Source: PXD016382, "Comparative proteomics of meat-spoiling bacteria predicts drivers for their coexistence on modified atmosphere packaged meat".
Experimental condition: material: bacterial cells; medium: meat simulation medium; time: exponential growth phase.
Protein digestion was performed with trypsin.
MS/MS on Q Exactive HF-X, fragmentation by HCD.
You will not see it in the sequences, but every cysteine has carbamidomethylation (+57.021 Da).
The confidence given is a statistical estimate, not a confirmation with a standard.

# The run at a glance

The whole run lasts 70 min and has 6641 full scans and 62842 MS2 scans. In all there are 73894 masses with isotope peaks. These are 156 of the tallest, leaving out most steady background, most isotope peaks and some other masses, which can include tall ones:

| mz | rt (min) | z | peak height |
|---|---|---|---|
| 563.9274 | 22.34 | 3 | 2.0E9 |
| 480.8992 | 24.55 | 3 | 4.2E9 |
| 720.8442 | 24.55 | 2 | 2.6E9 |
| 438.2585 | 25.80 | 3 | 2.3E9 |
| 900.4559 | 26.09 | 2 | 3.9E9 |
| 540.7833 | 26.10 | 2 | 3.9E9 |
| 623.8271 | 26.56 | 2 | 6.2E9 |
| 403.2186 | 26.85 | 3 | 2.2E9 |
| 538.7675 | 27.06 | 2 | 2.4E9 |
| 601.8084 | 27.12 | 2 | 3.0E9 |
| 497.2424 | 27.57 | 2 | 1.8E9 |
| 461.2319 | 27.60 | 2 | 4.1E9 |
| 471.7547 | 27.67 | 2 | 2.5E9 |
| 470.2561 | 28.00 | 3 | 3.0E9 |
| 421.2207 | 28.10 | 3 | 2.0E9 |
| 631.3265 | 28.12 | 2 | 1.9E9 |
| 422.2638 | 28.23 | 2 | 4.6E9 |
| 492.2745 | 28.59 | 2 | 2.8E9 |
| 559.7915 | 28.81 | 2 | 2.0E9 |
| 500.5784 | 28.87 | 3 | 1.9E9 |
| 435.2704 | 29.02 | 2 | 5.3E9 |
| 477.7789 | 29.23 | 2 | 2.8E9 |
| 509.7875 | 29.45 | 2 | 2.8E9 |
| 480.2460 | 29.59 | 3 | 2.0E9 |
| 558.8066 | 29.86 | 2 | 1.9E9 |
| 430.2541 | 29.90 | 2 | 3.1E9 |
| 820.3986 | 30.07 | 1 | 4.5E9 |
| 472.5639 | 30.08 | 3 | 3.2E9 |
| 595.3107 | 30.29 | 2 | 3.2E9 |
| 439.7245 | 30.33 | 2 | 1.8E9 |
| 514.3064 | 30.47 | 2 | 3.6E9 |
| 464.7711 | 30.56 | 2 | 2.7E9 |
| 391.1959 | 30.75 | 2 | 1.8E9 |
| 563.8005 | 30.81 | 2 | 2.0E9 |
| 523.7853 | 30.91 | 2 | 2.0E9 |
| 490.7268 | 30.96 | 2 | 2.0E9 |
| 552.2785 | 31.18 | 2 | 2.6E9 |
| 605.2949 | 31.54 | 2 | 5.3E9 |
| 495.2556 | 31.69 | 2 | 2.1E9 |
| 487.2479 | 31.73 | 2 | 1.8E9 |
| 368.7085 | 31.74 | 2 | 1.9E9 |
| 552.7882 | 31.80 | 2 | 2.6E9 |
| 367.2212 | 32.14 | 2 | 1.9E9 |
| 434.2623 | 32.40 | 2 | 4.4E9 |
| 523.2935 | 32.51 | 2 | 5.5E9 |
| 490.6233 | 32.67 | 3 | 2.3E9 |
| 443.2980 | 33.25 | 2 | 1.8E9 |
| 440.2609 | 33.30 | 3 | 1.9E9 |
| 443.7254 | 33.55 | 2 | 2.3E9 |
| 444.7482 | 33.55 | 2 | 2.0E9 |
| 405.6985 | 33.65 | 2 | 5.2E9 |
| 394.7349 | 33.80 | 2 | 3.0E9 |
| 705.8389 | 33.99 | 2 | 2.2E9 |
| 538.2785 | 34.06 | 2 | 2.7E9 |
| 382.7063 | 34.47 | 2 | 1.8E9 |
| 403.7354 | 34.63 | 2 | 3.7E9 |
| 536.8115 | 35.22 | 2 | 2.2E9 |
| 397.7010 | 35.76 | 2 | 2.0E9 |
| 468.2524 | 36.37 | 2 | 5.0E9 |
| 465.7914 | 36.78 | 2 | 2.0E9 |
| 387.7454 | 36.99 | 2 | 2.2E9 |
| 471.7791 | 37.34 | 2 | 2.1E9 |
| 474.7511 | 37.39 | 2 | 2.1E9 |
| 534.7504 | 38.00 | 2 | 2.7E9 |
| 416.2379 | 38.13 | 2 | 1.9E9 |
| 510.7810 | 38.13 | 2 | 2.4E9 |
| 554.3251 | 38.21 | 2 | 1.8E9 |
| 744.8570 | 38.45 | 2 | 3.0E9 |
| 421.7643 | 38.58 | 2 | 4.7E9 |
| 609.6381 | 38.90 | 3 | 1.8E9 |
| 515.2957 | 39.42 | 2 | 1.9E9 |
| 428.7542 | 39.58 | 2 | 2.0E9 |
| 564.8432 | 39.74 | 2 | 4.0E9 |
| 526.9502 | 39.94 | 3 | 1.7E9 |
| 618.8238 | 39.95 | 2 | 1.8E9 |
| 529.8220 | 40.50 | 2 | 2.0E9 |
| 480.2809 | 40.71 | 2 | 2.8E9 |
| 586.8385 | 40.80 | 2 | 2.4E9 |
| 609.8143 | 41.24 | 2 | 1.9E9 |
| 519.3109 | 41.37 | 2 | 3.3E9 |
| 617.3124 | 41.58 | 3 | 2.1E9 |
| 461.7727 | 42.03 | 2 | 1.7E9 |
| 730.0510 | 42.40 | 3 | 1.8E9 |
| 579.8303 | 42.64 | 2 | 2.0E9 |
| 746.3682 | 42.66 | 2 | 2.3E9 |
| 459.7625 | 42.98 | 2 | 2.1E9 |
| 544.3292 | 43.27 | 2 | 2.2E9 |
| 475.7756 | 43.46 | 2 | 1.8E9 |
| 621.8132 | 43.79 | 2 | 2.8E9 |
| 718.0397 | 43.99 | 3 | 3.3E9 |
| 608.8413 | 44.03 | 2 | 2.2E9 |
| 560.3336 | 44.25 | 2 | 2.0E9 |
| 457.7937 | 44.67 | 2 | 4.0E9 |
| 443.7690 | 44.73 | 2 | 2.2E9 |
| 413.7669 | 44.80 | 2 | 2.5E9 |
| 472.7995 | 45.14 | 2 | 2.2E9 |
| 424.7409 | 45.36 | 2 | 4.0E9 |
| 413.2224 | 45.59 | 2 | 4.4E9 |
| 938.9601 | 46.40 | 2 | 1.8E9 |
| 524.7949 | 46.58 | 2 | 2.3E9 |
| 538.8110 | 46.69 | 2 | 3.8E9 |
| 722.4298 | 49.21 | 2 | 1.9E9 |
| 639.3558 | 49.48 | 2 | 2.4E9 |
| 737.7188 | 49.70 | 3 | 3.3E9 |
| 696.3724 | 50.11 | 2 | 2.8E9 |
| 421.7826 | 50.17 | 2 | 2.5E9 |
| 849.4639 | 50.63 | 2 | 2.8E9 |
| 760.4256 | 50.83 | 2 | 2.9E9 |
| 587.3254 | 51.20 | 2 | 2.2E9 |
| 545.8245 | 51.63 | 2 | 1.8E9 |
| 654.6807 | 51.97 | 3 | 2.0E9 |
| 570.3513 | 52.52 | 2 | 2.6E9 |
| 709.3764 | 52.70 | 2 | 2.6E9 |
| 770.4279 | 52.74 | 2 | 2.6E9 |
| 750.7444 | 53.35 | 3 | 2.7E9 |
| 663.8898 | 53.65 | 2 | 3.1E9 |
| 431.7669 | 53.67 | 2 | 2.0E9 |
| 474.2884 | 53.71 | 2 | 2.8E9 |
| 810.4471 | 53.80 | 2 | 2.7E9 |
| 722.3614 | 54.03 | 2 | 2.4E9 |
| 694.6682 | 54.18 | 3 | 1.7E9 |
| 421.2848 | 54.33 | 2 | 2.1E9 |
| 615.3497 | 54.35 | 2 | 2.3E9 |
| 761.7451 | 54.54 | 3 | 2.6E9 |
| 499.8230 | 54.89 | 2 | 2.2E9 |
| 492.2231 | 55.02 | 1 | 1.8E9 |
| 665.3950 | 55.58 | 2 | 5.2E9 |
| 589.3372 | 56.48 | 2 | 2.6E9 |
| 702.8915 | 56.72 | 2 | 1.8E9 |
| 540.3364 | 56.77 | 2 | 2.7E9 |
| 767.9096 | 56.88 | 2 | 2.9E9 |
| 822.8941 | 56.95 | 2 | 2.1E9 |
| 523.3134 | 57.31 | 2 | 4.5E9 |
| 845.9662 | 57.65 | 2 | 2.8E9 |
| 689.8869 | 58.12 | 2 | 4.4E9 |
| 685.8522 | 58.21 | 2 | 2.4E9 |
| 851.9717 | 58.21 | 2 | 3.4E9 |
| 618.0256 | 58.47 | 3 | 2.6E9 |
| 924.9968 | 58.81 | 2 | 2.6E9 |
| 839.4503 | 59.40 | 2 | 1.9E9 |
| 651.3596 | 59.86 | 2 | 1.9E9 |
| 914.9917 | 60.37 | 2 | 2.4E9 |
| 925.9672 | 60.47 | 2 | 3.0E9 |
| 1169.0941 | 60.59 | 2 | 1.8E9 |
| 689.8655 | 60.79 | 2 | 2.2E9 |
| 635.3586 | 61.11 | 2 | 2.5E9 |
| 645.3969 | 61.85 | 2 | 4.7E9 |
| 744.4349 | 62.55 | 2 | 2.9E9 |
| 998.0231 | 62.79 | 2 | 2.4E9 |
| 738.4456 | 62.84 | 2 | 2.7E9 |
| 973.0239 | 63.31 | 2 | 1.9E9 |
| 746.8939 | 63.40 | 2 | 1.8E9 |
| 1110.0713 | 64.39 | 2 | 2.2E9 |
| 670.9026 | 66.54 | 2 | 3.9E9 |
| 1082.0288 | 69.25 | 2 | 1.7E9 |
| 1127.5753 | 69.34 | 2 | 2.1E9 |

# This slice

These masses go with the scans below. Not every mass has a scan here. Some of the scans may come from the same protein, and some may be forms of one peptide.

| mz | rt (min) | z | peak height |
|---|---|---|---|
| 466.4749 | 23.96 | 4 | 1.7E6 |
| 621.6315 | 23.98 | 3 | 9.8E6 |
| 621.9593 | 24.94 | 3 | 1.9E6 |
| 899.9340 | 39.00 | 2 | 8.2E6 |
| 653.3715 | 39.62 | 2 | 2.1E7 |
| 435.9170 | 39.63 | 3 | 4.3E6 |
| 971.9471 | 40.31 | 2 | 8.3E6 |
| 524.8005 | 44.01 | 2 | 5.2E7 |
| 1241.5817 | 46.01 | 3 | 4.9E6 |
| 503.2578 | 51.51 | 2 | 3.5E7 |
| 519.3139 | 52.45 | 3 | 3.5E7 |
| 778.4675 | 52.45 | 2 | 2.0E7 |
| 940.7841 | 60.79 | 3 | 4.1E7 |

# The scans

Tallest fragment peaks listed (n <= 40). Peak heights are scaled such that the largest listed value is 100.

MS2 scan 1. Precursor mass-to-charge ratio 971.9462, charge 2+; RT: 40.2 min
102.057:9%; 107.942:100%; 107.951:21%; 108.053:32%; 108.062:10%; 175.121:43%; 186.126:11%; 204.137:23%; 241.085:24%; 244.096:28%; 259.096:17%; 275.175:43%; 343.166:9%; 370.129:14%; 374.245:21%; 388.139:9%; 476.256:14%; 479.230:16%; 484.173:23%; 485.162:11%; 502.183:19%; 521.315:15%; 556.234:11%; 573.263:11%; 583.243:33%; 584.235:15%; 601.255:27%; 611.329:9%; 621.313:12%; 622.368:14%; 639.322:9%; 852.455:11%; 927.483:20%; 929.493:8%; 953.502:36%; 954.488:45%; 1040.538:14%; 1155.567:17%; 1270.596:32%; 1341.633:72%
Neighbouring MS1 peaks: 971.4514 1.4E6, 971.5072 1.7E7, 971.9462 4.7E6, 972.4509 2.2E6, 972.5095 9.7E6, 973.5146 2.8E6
Fragment ions:
y2 204.137
y3 275.175
y4 374.245
y5 521.315
y6 622.368
y8 852.455
y9 953.502
y10 1040.538
y11 1155.567
y12 1270.596
y13 1341.633
b2 259.096
b3 388.139
b4 502.183
b5 601.255
y2-H2O 186.126
b2-H2O 241.085
b3-H2O 370.129
b4-H2O 484.173
b4-NH3 485.162
b5-H2O 583.243
a1 102.057
EN internal 244.096
ENV internal 343.166
Top candidate: EEENVADDSTTETFVAGK isolated at M+1
P(correct): 0.99
Source protein: Glucose-6-phosphate 1-dehydrogenase (zwf, A0AAW9JP76)

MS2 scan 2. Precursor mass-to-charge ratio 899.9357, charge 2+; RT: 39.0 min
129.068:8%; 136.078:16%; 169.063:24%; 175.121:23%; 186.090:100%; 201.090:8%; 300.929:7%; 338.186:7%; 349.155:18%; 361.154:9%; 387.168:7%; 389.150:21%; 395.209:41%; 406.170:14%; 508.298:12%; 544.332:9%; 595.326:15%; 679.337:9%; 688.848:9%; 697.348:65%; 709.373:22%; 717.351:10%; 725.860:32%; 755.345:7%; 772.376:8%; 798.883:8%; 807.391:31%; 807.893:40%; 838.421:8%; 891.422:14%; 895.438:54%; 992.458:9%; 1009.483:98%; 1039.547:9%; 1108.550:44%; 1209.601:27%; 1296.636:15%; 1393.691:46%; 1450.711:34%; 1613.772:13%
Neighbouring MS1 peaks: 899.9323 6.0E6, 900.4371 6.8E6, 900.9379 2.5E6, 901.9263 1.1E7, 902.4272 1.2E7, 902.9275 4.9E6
Fragment ions:
y1 175.121
y2 338.186
y3 395.209
y4 508.298
y5 595.326
y6 709.373
y7 838.421
y8 895.438
y9 1009.483
y10 1108.550
y11 1209.601
y12 1296.636
y13 1393.691
y13^2+ 697.348
y14 1450.711
y14^2+ 725.860
y15 1613.772
y15^2+ 807.391
b2 186.090
b3 349.155
y9-NH3 992.458
y14-NH3^2+ 717.351
y15-NH3^2+ 798.883
b2-NH3 169.063
b4-NH3 389.150
b8-H2O 772.376
p-NH3^2+ 891.422
Imm-Y 136.078
y15^2+ 13C 807.893
Top candidate: GQYGPSTVNGENSLGYR
P(correct): 0.99
Source protein: Glucose-6-phosphate 1-dehydrogenase (zwf, A0AAW9JP76)

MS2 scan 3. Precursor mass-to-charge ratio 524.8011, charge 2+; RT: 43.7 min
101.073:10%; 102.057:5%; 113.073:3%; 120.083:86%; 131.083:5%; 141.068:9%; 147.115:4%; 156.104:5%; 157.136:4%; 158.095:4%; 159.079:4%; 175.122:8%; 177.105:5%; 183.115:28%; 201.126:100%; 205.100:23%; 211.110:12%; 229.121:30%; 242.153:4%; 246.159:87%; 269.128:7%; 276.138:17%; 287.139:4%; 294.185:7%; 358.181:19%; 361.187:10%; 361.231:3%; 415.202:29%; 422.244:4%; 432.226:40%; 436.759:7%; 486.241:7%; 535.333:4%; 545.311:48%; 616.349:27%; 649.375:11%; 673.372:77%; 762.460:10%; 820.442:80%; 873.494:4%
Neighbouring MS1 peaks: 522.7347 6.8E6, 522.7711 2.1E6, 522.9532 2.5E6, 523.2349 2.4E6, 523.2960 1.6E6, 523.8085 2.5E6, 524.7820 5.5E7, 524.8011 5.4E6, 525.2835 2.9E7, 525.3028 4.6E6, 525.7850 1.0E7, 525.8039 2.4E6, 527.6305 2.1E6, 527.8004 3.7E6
Fragment ions:
y1 147.115
y2 294.185
y3 422.244
y4 535.333
y5 649.375
y6 762.460
b2 159.079
b3 287.139
y7-NH3 873.494
b2-H2O 141.068
b3-H2O 269.128
a2 131.083
Imm-Q 101.073
Imm-F 120.083
Top candidate: GTQINIQFK
P(correct): 0.99
Source protein: Glucose-6-phosphate 1-dehydrogenase (zwf, A0AAW9JP76)
Probably co-isolated: EVFGAIADAR (2+), giving y1 175.122, b2 229.121, y2 246.159, y3 361.187, y4 432.226, y5 545.311, y6 616.349, y7 673.372, y8 820.442

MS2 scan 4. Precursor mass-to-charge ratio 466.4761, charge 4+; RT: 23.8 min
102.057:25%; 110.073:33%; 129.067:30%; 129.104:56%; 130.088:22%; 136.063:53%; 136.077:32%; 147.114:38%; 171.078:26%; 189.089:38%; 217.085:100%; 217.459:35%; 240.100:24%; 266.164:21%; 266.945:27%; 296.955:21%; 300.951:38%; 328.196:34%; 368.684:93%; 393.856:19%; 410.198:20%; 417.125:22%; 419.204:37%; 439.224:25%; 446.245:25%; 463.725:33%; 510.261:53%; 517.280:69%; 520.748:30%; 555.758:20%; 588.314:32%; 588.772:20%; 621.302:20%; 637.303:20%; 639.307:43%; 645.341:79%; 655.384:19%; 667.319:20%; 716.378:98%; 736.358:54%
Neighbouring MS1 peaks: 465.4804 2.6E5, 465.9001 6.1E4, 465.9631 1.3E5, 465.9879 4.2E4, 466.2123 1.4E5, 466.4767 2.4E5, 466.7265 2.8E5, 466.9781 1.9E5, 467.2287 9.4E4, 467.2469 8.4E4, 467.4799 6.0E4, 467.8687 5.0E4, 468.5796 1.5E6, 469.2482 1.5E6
Fragment ions:
y1 147.114
y3 439.224
y4 510.261
y5 639.307
y6 736.358
y6^2+ 368.684
b2 266.164
b6 667.319
b9^2+ 463.725
b10^2+ 520.748
y1-H2O 129.104
y1-NH3 130.088
b8-H2O^2+ 419.204
Imm-E 102.057
Imm-H 110.073
Imm-Y 136.077
Top candidate: HKNSAETSANSPEAYEK
P(correct): 0.99
Source protein: Glucose-6-phosphate 1-dehydrogenase (zwf, A0AAW9JP76)

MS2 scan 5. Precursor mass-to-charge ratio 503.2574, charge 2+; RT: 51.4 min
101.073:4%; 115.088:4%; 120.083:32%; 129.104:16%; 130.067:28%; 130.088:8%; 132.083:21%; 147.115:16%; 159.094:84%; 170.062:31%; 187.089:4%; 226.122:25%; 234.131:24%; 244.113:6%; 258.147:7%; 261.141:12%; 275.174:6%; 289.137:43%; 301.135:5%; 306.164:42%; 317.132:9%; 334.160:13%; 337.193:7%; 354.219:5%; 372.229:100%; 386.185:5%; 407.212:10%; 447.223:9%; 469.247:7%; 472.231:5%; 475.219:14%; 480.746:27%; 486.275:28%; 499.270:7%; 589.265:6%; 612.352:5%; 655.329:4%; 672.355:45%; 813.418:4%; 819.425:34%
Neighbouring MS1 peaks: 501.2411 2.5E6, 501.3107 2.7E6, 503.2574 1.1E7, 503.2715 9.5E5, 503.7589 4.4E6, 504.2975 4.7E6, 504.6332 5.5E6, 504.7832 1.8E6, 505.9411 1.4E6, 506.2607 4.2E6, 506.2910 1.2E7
Fragment ions:
y1 147.115
y2 275.174
y3 372.229
y4 486.275
y5 672.355
y6 819.425
b2 334.160
y1-H2O 129.104
y1-NH3 130.088
y2-NH3 258.147
y3-H2O 354.219
y4-NH3 469.247
y5-NH3 655.329
a2 306.164
PQ internal 226.122
WN internal 301.135
Imm-Q 101.073
Imm-F 120.083
Imm-W 159.094
Top candidate: WFWNPQK
P(correct): 0.99
Source protein: Glucose-6-phosphate 1-dehydrogenase (zwf, A0AAW9JP76)

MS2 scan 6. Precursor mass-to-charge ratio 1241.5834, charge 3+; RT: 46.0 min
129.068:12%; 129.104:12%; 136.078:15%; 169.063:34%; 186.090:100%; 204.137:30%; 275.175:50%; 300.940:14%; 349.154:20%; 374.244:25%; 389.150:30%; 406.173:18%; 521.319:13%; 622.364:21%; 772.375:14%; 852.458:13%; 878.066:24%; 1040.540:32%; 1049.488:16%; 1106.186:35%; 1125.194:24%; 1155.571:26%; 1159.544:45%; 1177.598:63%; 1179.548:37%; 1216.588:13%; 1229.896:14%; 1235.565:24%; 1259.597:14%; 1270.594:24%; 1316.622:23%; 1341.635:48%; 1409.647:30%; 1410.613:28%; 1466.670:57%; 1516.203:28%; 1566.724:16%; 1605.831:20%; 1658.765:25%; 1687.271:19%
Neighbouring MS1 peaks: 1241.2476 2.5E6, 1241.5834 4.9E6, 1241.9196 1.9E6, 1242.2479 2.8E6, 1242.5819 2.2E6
Fragment ions:
y2 204.137
y3 275.175
y4 374.244
y5 521.319
y6 622.364
y8 852.458
y10 1040.540
y11 1155.571
y12 1270.594
y13 1341.635
y19^2+ 1049.488
y21^2+ 1159.544
y23^2+ 1259.597
y24^2+ 1316.622
y26^2+ 1409.647
y27^2+ 1466.670
y28^2+ 1516.203
y29^2+ 1566.724
y31^2+ 1658.765
y32^2+ 1687.271
y32^3+ 1125.194
y33^3+ 1179.548
b2 186.090
b3 349.154
b4 406.173
y1-H2O 129.104
b2-NH3 169.063
b4-NH3 389.150
b8-H2O 772.375
p-NH3^3+ 1235.565
AG internal 129.068
Imm-Y 136.078
Top candidate: GQYGPSTVNGENSLGYREEENVADDSTTETFVAGK isolated at M+1
P(correct): 0.99
Source protein: Glucose-6-phosphate 1-dehydrogenase (zwf, A0AAW9JP76)

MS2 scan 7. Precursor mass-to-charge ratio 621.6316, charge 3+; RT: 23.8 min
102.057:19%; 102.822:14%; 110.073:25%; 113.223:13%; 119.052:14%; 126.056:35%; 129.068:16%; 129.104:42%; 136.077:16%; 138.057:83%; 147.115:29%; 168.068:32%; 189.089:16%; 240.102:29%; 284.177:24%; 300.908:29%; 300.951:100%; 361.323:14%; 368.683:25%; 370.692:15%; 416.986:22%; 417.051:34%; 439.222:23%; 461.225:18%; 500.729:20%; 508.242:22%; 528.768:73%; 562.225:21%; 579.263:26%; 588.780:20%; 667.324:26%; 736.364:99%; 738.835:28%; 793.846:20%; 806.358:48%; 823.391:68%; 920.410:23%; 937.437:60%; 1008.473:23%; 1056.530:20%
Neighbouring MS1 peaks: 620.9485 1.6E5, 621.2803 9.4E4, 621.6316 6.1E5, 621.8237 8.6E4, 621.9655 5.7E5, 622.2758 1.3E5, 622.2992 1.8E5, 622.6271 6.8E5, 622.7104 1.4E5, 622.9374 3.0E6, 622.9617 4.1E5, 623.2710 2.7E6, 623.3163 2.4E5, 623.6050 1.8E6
The same neutral mass as scan 4, in a different charge state and at about the same time. The peaks in common include that scan's b6, y1, y3, y6 and y6^2+.
Fragment ions:
y1 147.115
y3 439.222
y6 736.364
y6^2+ 368.683
y7 823.391
y8 937.437
y9 1008.473
b6 667.324
y1-H2O 129.104
y7-NH3 806.358
y8-NH3 920.410
Imm-E 102.057
Imm-H 110.073
Imm-Y 136.077
Top candidate: HKNSAETSANSPEAYEK
P(correct): 0.90
Source protein: Glucose-6-phosphate 1-dehydrogenase (zwf, A0AAW9JP76)

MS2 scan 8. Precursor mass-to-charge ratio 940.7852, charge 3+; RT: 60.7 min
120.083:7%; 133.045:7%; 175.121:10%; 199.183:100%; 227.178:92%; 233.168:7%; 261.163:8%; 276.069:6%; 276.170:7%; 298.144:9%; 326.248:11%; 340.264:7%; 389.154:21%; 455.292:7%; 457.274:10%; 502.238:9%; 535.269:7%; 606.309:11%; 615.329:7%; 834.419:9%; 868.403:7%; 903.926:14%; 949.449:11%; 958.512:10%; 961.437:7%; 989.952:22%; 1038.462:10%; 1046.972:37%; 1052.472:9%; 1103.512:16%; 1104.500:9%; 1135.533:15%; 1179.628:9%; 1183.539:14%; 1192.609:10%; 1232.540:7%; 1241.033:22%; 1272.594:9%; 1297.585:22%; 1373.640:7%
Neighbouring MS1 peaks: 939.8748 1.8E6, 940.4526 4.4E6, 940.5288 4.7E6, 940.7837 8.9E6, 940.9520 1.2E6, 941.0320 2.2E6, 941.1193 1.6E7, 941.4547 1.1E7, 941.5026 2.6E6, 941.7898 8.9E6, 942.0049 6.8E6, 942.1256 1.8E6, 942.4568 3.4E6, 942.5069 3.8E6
Fragment ions:
y1 175.121
y4 535.269
y5 606.309
y7 834.419
y8 949.449
y9 1135.533
y10 1272.594
y11 1373.640
y14^2+ 868.403
y15^2+ 903.926
y16^2+ 961.437
y17^2+ 989.952
y18^2+ 1046.972
y19^2+ 1103.512
y20^2+ 1183.539
y22^2+ 1297.585
b2 227.178
b3 340.264
b4 455.292
b5 615.329
y18-NH3^2+ 1038.462
y21-NH3^2+ 1232.540
a2 199.183
DC internal 276.069
LDC internal 389.154
ILDC internal 502.238
Imm-F 120.083
Imm-C(cam) 133.045
Top candidate: LILDCLNGDATNFTHWDEVASSWR
P(correct): 0.99
Source protein: Glucose-6-phosphate 1-dehydrogenase (zwf, A0AAW9JP76)

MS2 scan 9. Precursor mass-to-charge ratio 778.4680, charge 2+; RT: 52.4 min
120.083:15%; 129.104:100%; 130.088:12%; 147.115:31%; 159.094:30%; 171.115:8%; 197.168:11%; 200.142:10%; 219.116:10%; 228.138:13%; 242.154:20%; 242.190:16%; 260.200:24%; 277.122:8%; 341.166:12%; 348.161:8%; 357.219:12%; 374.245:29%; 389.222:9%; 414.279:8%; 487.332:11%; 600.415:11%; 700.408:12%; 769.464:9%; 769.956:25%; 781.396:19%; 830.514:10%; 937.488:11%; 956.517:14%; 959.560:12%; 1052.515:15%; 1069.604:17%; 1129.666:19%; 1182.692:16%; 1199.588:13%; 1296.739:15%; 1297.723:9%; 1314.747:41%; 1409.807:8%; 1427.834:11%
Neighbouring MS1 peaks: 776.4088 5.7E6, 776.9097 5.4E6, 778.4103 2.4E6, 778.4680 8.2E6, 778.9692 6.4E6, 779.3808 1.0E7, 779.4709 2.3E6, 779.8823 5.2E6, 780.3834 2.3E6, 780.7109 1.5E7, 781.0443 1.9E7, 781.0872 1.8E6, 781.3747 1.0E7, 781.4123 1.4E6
Fragment ions:
y1 147.115
y2 260.200
y3 374.245
y4 487.332
y5 600.415
y7 830.514
y8 959.560
y10 1129.666
y12 1314.747
y13 1427.834
b2 242.190
b9 956.517
b10 1069.604
b11 1182.692
b12 1296.739
y1-H2O 129.104
y1-NH3 130.088
y3-NH3 357.219
y12-NH3 1297.723
p-H2O^2+ 769.464
p-NH3^2+ 769.956
IG internal 171.115
LN-CO internal 200.142
LN internal 228.138
Top candidate: KIGQGLETELLNLK
P(correct): 0.99
Source protein: Glucose-6-phosphate 1-dehydrogenase (zwf, A0AAW9JP76)
Probably co-isolated: ATWFDGVSAYAQGGK (2+), giving y4 389.222, y8 781.396, y10 937.488, y11 1052.515, y12 1199.588

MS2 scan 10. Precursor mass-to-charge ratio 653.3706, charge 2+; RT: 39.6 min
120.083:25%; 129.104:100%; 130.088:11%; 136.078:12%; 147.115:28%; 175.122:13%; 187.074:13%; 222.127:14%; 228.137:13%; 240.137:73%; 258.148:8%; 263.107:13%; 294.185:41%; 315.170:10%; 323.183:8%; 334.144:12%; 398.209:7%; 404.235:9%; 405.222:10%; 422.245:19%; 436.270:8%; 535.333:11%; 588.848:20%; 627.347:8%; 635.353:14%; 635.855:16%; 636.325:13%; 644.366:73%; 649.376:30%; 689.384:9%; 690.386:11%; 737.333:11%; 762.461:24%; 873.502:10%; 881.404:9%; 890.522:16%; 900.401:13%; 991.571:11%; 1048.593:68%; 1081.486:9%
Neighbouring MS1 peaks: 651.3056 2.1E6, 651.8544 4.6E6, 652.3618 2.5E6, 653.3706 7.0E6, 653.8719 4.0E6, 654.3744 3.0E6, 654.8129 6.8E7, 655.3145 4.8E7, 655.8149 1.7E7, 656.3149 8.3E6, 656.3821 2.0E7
Compared with scan 3, this peptide measures about 257.14 Da heavier. The peaks in common include scan 3's y1, y2, y3, y4, y5 and y6.
Fragment ions:
y1 147.115
y2 294.185
y3 422.245
y4 535.333
y5 649.376
y6 762.461
y7 890.522
y8 991.571
y9 1048.593
y10^2+ 588.848
b2 258.148
b3 315.170
y1-H2O 129.104
y1-NH3 130.088
y3-H2O 404.235
y3-NH3 405.222
y7-NH3 873.502
b2-H2O 240.137
b4-H2O 398.209
p-H2O^2+ 644.366
IN internal 228.137
Imm-F 120.083
Top candidate: EKGTQINIQFK
P(correct): 0.99
Source protein: Glucose-6-phosphate 1-dehydrogenase (zwf, A0AAW9JP76)

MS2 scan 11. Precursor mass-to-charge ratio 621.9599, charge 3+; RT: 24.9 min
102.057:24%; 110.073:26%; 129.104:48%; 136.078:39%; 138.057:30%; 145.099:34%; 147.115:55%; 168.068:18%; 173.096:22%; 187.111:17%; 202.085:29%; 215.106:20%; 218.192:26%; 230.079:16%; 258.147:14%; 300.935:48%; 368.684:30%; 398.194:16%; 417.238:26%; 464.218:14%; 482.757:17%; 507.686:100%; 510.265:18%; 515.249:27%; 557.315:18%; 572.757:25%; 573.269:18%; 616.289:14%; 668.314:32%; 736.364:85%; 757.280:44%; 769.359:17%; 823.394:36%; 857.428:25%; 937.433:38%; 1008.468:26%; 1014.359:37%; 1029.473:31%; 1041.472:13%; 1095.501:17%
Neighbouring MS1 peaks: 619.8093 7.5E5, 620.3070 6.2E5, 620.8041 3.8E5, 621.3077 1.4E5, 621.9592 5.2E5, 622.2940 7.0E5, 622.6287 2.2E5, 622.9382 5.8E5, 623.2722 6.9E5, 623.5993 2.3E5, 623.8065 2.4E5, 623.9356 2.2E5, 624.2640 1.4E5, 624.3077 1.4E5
Relative to scan 4, this peptide measures about 0.98 Da heavier. The peaks in common include scan 4's y1, y4, y6 and y6^2+. Shifted by that mass, divided by the ion's charge: scan 4's b6 to 668.314, b9^2+ to 464.218.
Fragment ions:
y1 147.115
y4 510.265
y6 736.364
y6^2+ 368.684
y7 823.394
y8 937.433
y9 1008.468
y10 1095.501
b6 668.314
b7 769.359
b9^2+ 464.218
b10 1041.472
y1-H2O 129.104
y2-H2O 258.147
p-NH3^3+ 616.289
Imm-E 102.057
Imm-H 110.073
Imm-Y 136.078
Top candidate: HKN[Deamidated]SAETSANSPEAYEK
P(correct): 0.80
Could also be: another sequence or form (confidence 0.20)
Source protein: Glucose-6-phosphate 1-dehydrogenase (zwf, A0AAW9JP76), if the peptide is right

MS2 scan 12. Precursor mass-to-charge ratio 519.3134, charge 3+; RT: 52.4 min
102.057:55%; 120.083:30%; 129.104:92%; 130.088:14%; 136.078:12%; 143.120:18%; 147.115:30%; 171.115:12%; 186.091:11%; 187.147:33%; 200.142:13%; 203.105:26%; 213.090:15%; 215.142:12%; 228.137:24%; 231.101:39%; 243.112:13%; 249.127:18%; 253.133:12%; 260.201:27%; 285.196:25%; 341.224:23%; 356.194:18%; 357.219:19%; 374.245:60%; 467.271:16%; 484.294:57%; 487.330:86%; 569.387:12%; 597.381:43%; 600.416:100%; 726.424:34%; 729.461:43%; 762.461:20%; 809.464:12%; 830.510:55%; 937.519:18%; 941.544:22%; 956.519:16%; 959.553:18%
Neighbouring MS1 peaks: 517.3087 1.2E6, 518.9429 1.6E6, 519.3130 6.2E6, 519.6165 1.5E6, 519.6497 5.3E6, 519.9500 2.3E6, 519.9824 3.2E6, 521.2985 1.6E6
Same neutral mass as scan 9, in a different charge state and at about the same time. Recurring here: scan 9's b9, y1, y2, y3, y4, y5, y7 and y8.
Fragment ions:
y1 147.115
y2 260.201
y3 374.245
y4 487.330
y5 600.416
y6 729.461
y7 830.510
y8 959.553
b5 484.294
b6 597.381
b7 726.424
b9 956.519
y1-H2O 129.104
y1-NH3 130.088
y3-NH3 357.219
y8-H2O 941.544
b5-NH3 467.271
b8-H2O 809.464
a6 569.387
IG-CO internal 143.120
IG internal 171.115
GQ internal 186.091
LN-CO internal 200.142
ET-CO internal 203.105
ET-H2O internal 213.090
LN internal 228.137
ET internal 231.101
GQG internal 243.112
LLN internal 341.224
Imm-E 102.057
Top candidate: KIGQGLETELLNLK
P(correct): 0.99
Source protein: Glucose-6-phosphate 1-dehydrogenase (zwf, A0AAW9JP76)

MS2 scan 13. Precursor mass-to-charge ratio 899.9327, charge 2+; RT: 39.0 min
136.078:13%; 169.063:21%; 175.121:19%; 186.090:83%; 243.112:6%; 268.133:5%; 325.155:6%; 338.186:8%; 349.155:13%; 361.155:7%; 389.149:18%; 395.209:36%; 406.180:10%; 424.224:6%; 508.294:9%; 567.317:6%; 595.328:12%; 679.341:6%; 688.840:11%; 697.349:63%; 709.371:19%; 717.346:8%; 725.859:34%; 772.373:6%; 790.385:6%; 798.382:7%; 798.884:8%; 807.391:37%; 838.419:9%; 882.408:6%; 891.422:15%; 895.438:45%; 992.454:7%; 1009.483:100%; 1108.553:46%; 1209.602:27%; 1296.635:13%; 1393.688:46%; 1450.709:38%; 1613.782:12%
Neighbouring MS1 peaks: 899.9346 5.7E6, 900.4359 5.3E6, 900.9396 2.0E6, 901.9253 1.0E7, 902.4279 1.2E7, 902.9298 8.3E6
The same precursor as scan 2 and at about the same time. The peaks in common include scan 2's y11, y12, y13, y13^2+, y14, y14^2+, y15 and y15^2+.
Fragment ions:
y1 175.121
y2 338.186
y3 395.209
y4 508.294
y5 595.328
y6 709.371
y7 838.419
y8 895.438
y9 1009.483
y10 1108.553
y11 1209.602
y12 1296.635
y13 1393.688
y13^2+ 697.349
y14 1450.709
y14^2+ 725.859
y15 1613.782
y15^2+ 807.391
b2 186.090
b3 349.155
b4 406.180
b8 790.385
y9-NH3 992.454
y13-NH3^2+ 688.840
y14-NH3^2+ 717.346
y15-H2O^2+ 798.382
y15-NH3^2+ 798.884
b2-NH3 169.063
b4-NH3 389.149
b8-H2O 772.373
p-NH3^2+ 891.422
Imm-Y 136.078
Top candidate: GQYGPSTVNGENSLGYR
P(correct): 0.99
Source protein: Glucose-6-phosphate 1-dehydrogenase (zwf, A0AAW9JP76)

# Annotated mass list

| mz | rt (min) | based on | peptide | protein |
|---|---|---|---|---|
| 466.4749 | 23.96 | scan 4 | HKNSAETSANSPEAYEK | zwf |
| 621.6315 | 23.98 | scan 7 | HKNSAETSANSPEAYEK | zwf |
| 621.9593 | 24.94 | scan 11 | HKN[Deamidated]SAETSANSPEAYEK (uncertain) | zwf, if the peptide is right |
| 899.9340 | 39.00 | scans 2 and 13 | GQYGPSTVNGENSLGYR | zwf |
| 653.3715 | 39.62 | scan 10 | EKGTQINIQFK | zwf |
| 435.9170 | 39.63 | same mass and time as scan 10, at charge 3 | EKGTQINIQFK | zwf |
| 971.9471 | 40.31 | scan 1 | EEENVADDSTTETFVAGK isolated at M+1 | zwf |
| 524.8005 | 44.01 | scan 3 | GTQINIQFK | zwf |
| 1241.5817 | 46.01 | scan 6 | GQYGPSTVNGENSLGYREEENVADDSTTETFVAGK isolated at M+1 | zwf |
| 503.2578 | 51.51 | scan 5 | WFWNPQK | zwf |
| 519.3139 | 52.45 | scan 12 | KIGQGLETELLNLK | zwf |
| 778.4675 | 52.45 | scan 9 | KIGQGLETELLNLK | zwf |
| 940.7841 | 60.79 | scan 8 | LILDCLNGDATNFTHWDEVASSWR | zwf |

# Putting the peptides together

- Scans 1, 2, 3, 4, 5, 6, 7, 8, 9, 10, 12 and 13: 9 peptides of Glucose-6-phosphate 1-dehydrogenase (zwf, A0AAW9JP76). These scans cover residues 288-322, 345-355, 393-447 and 487-493 of its 493 residues. Scan 11 may belong here too.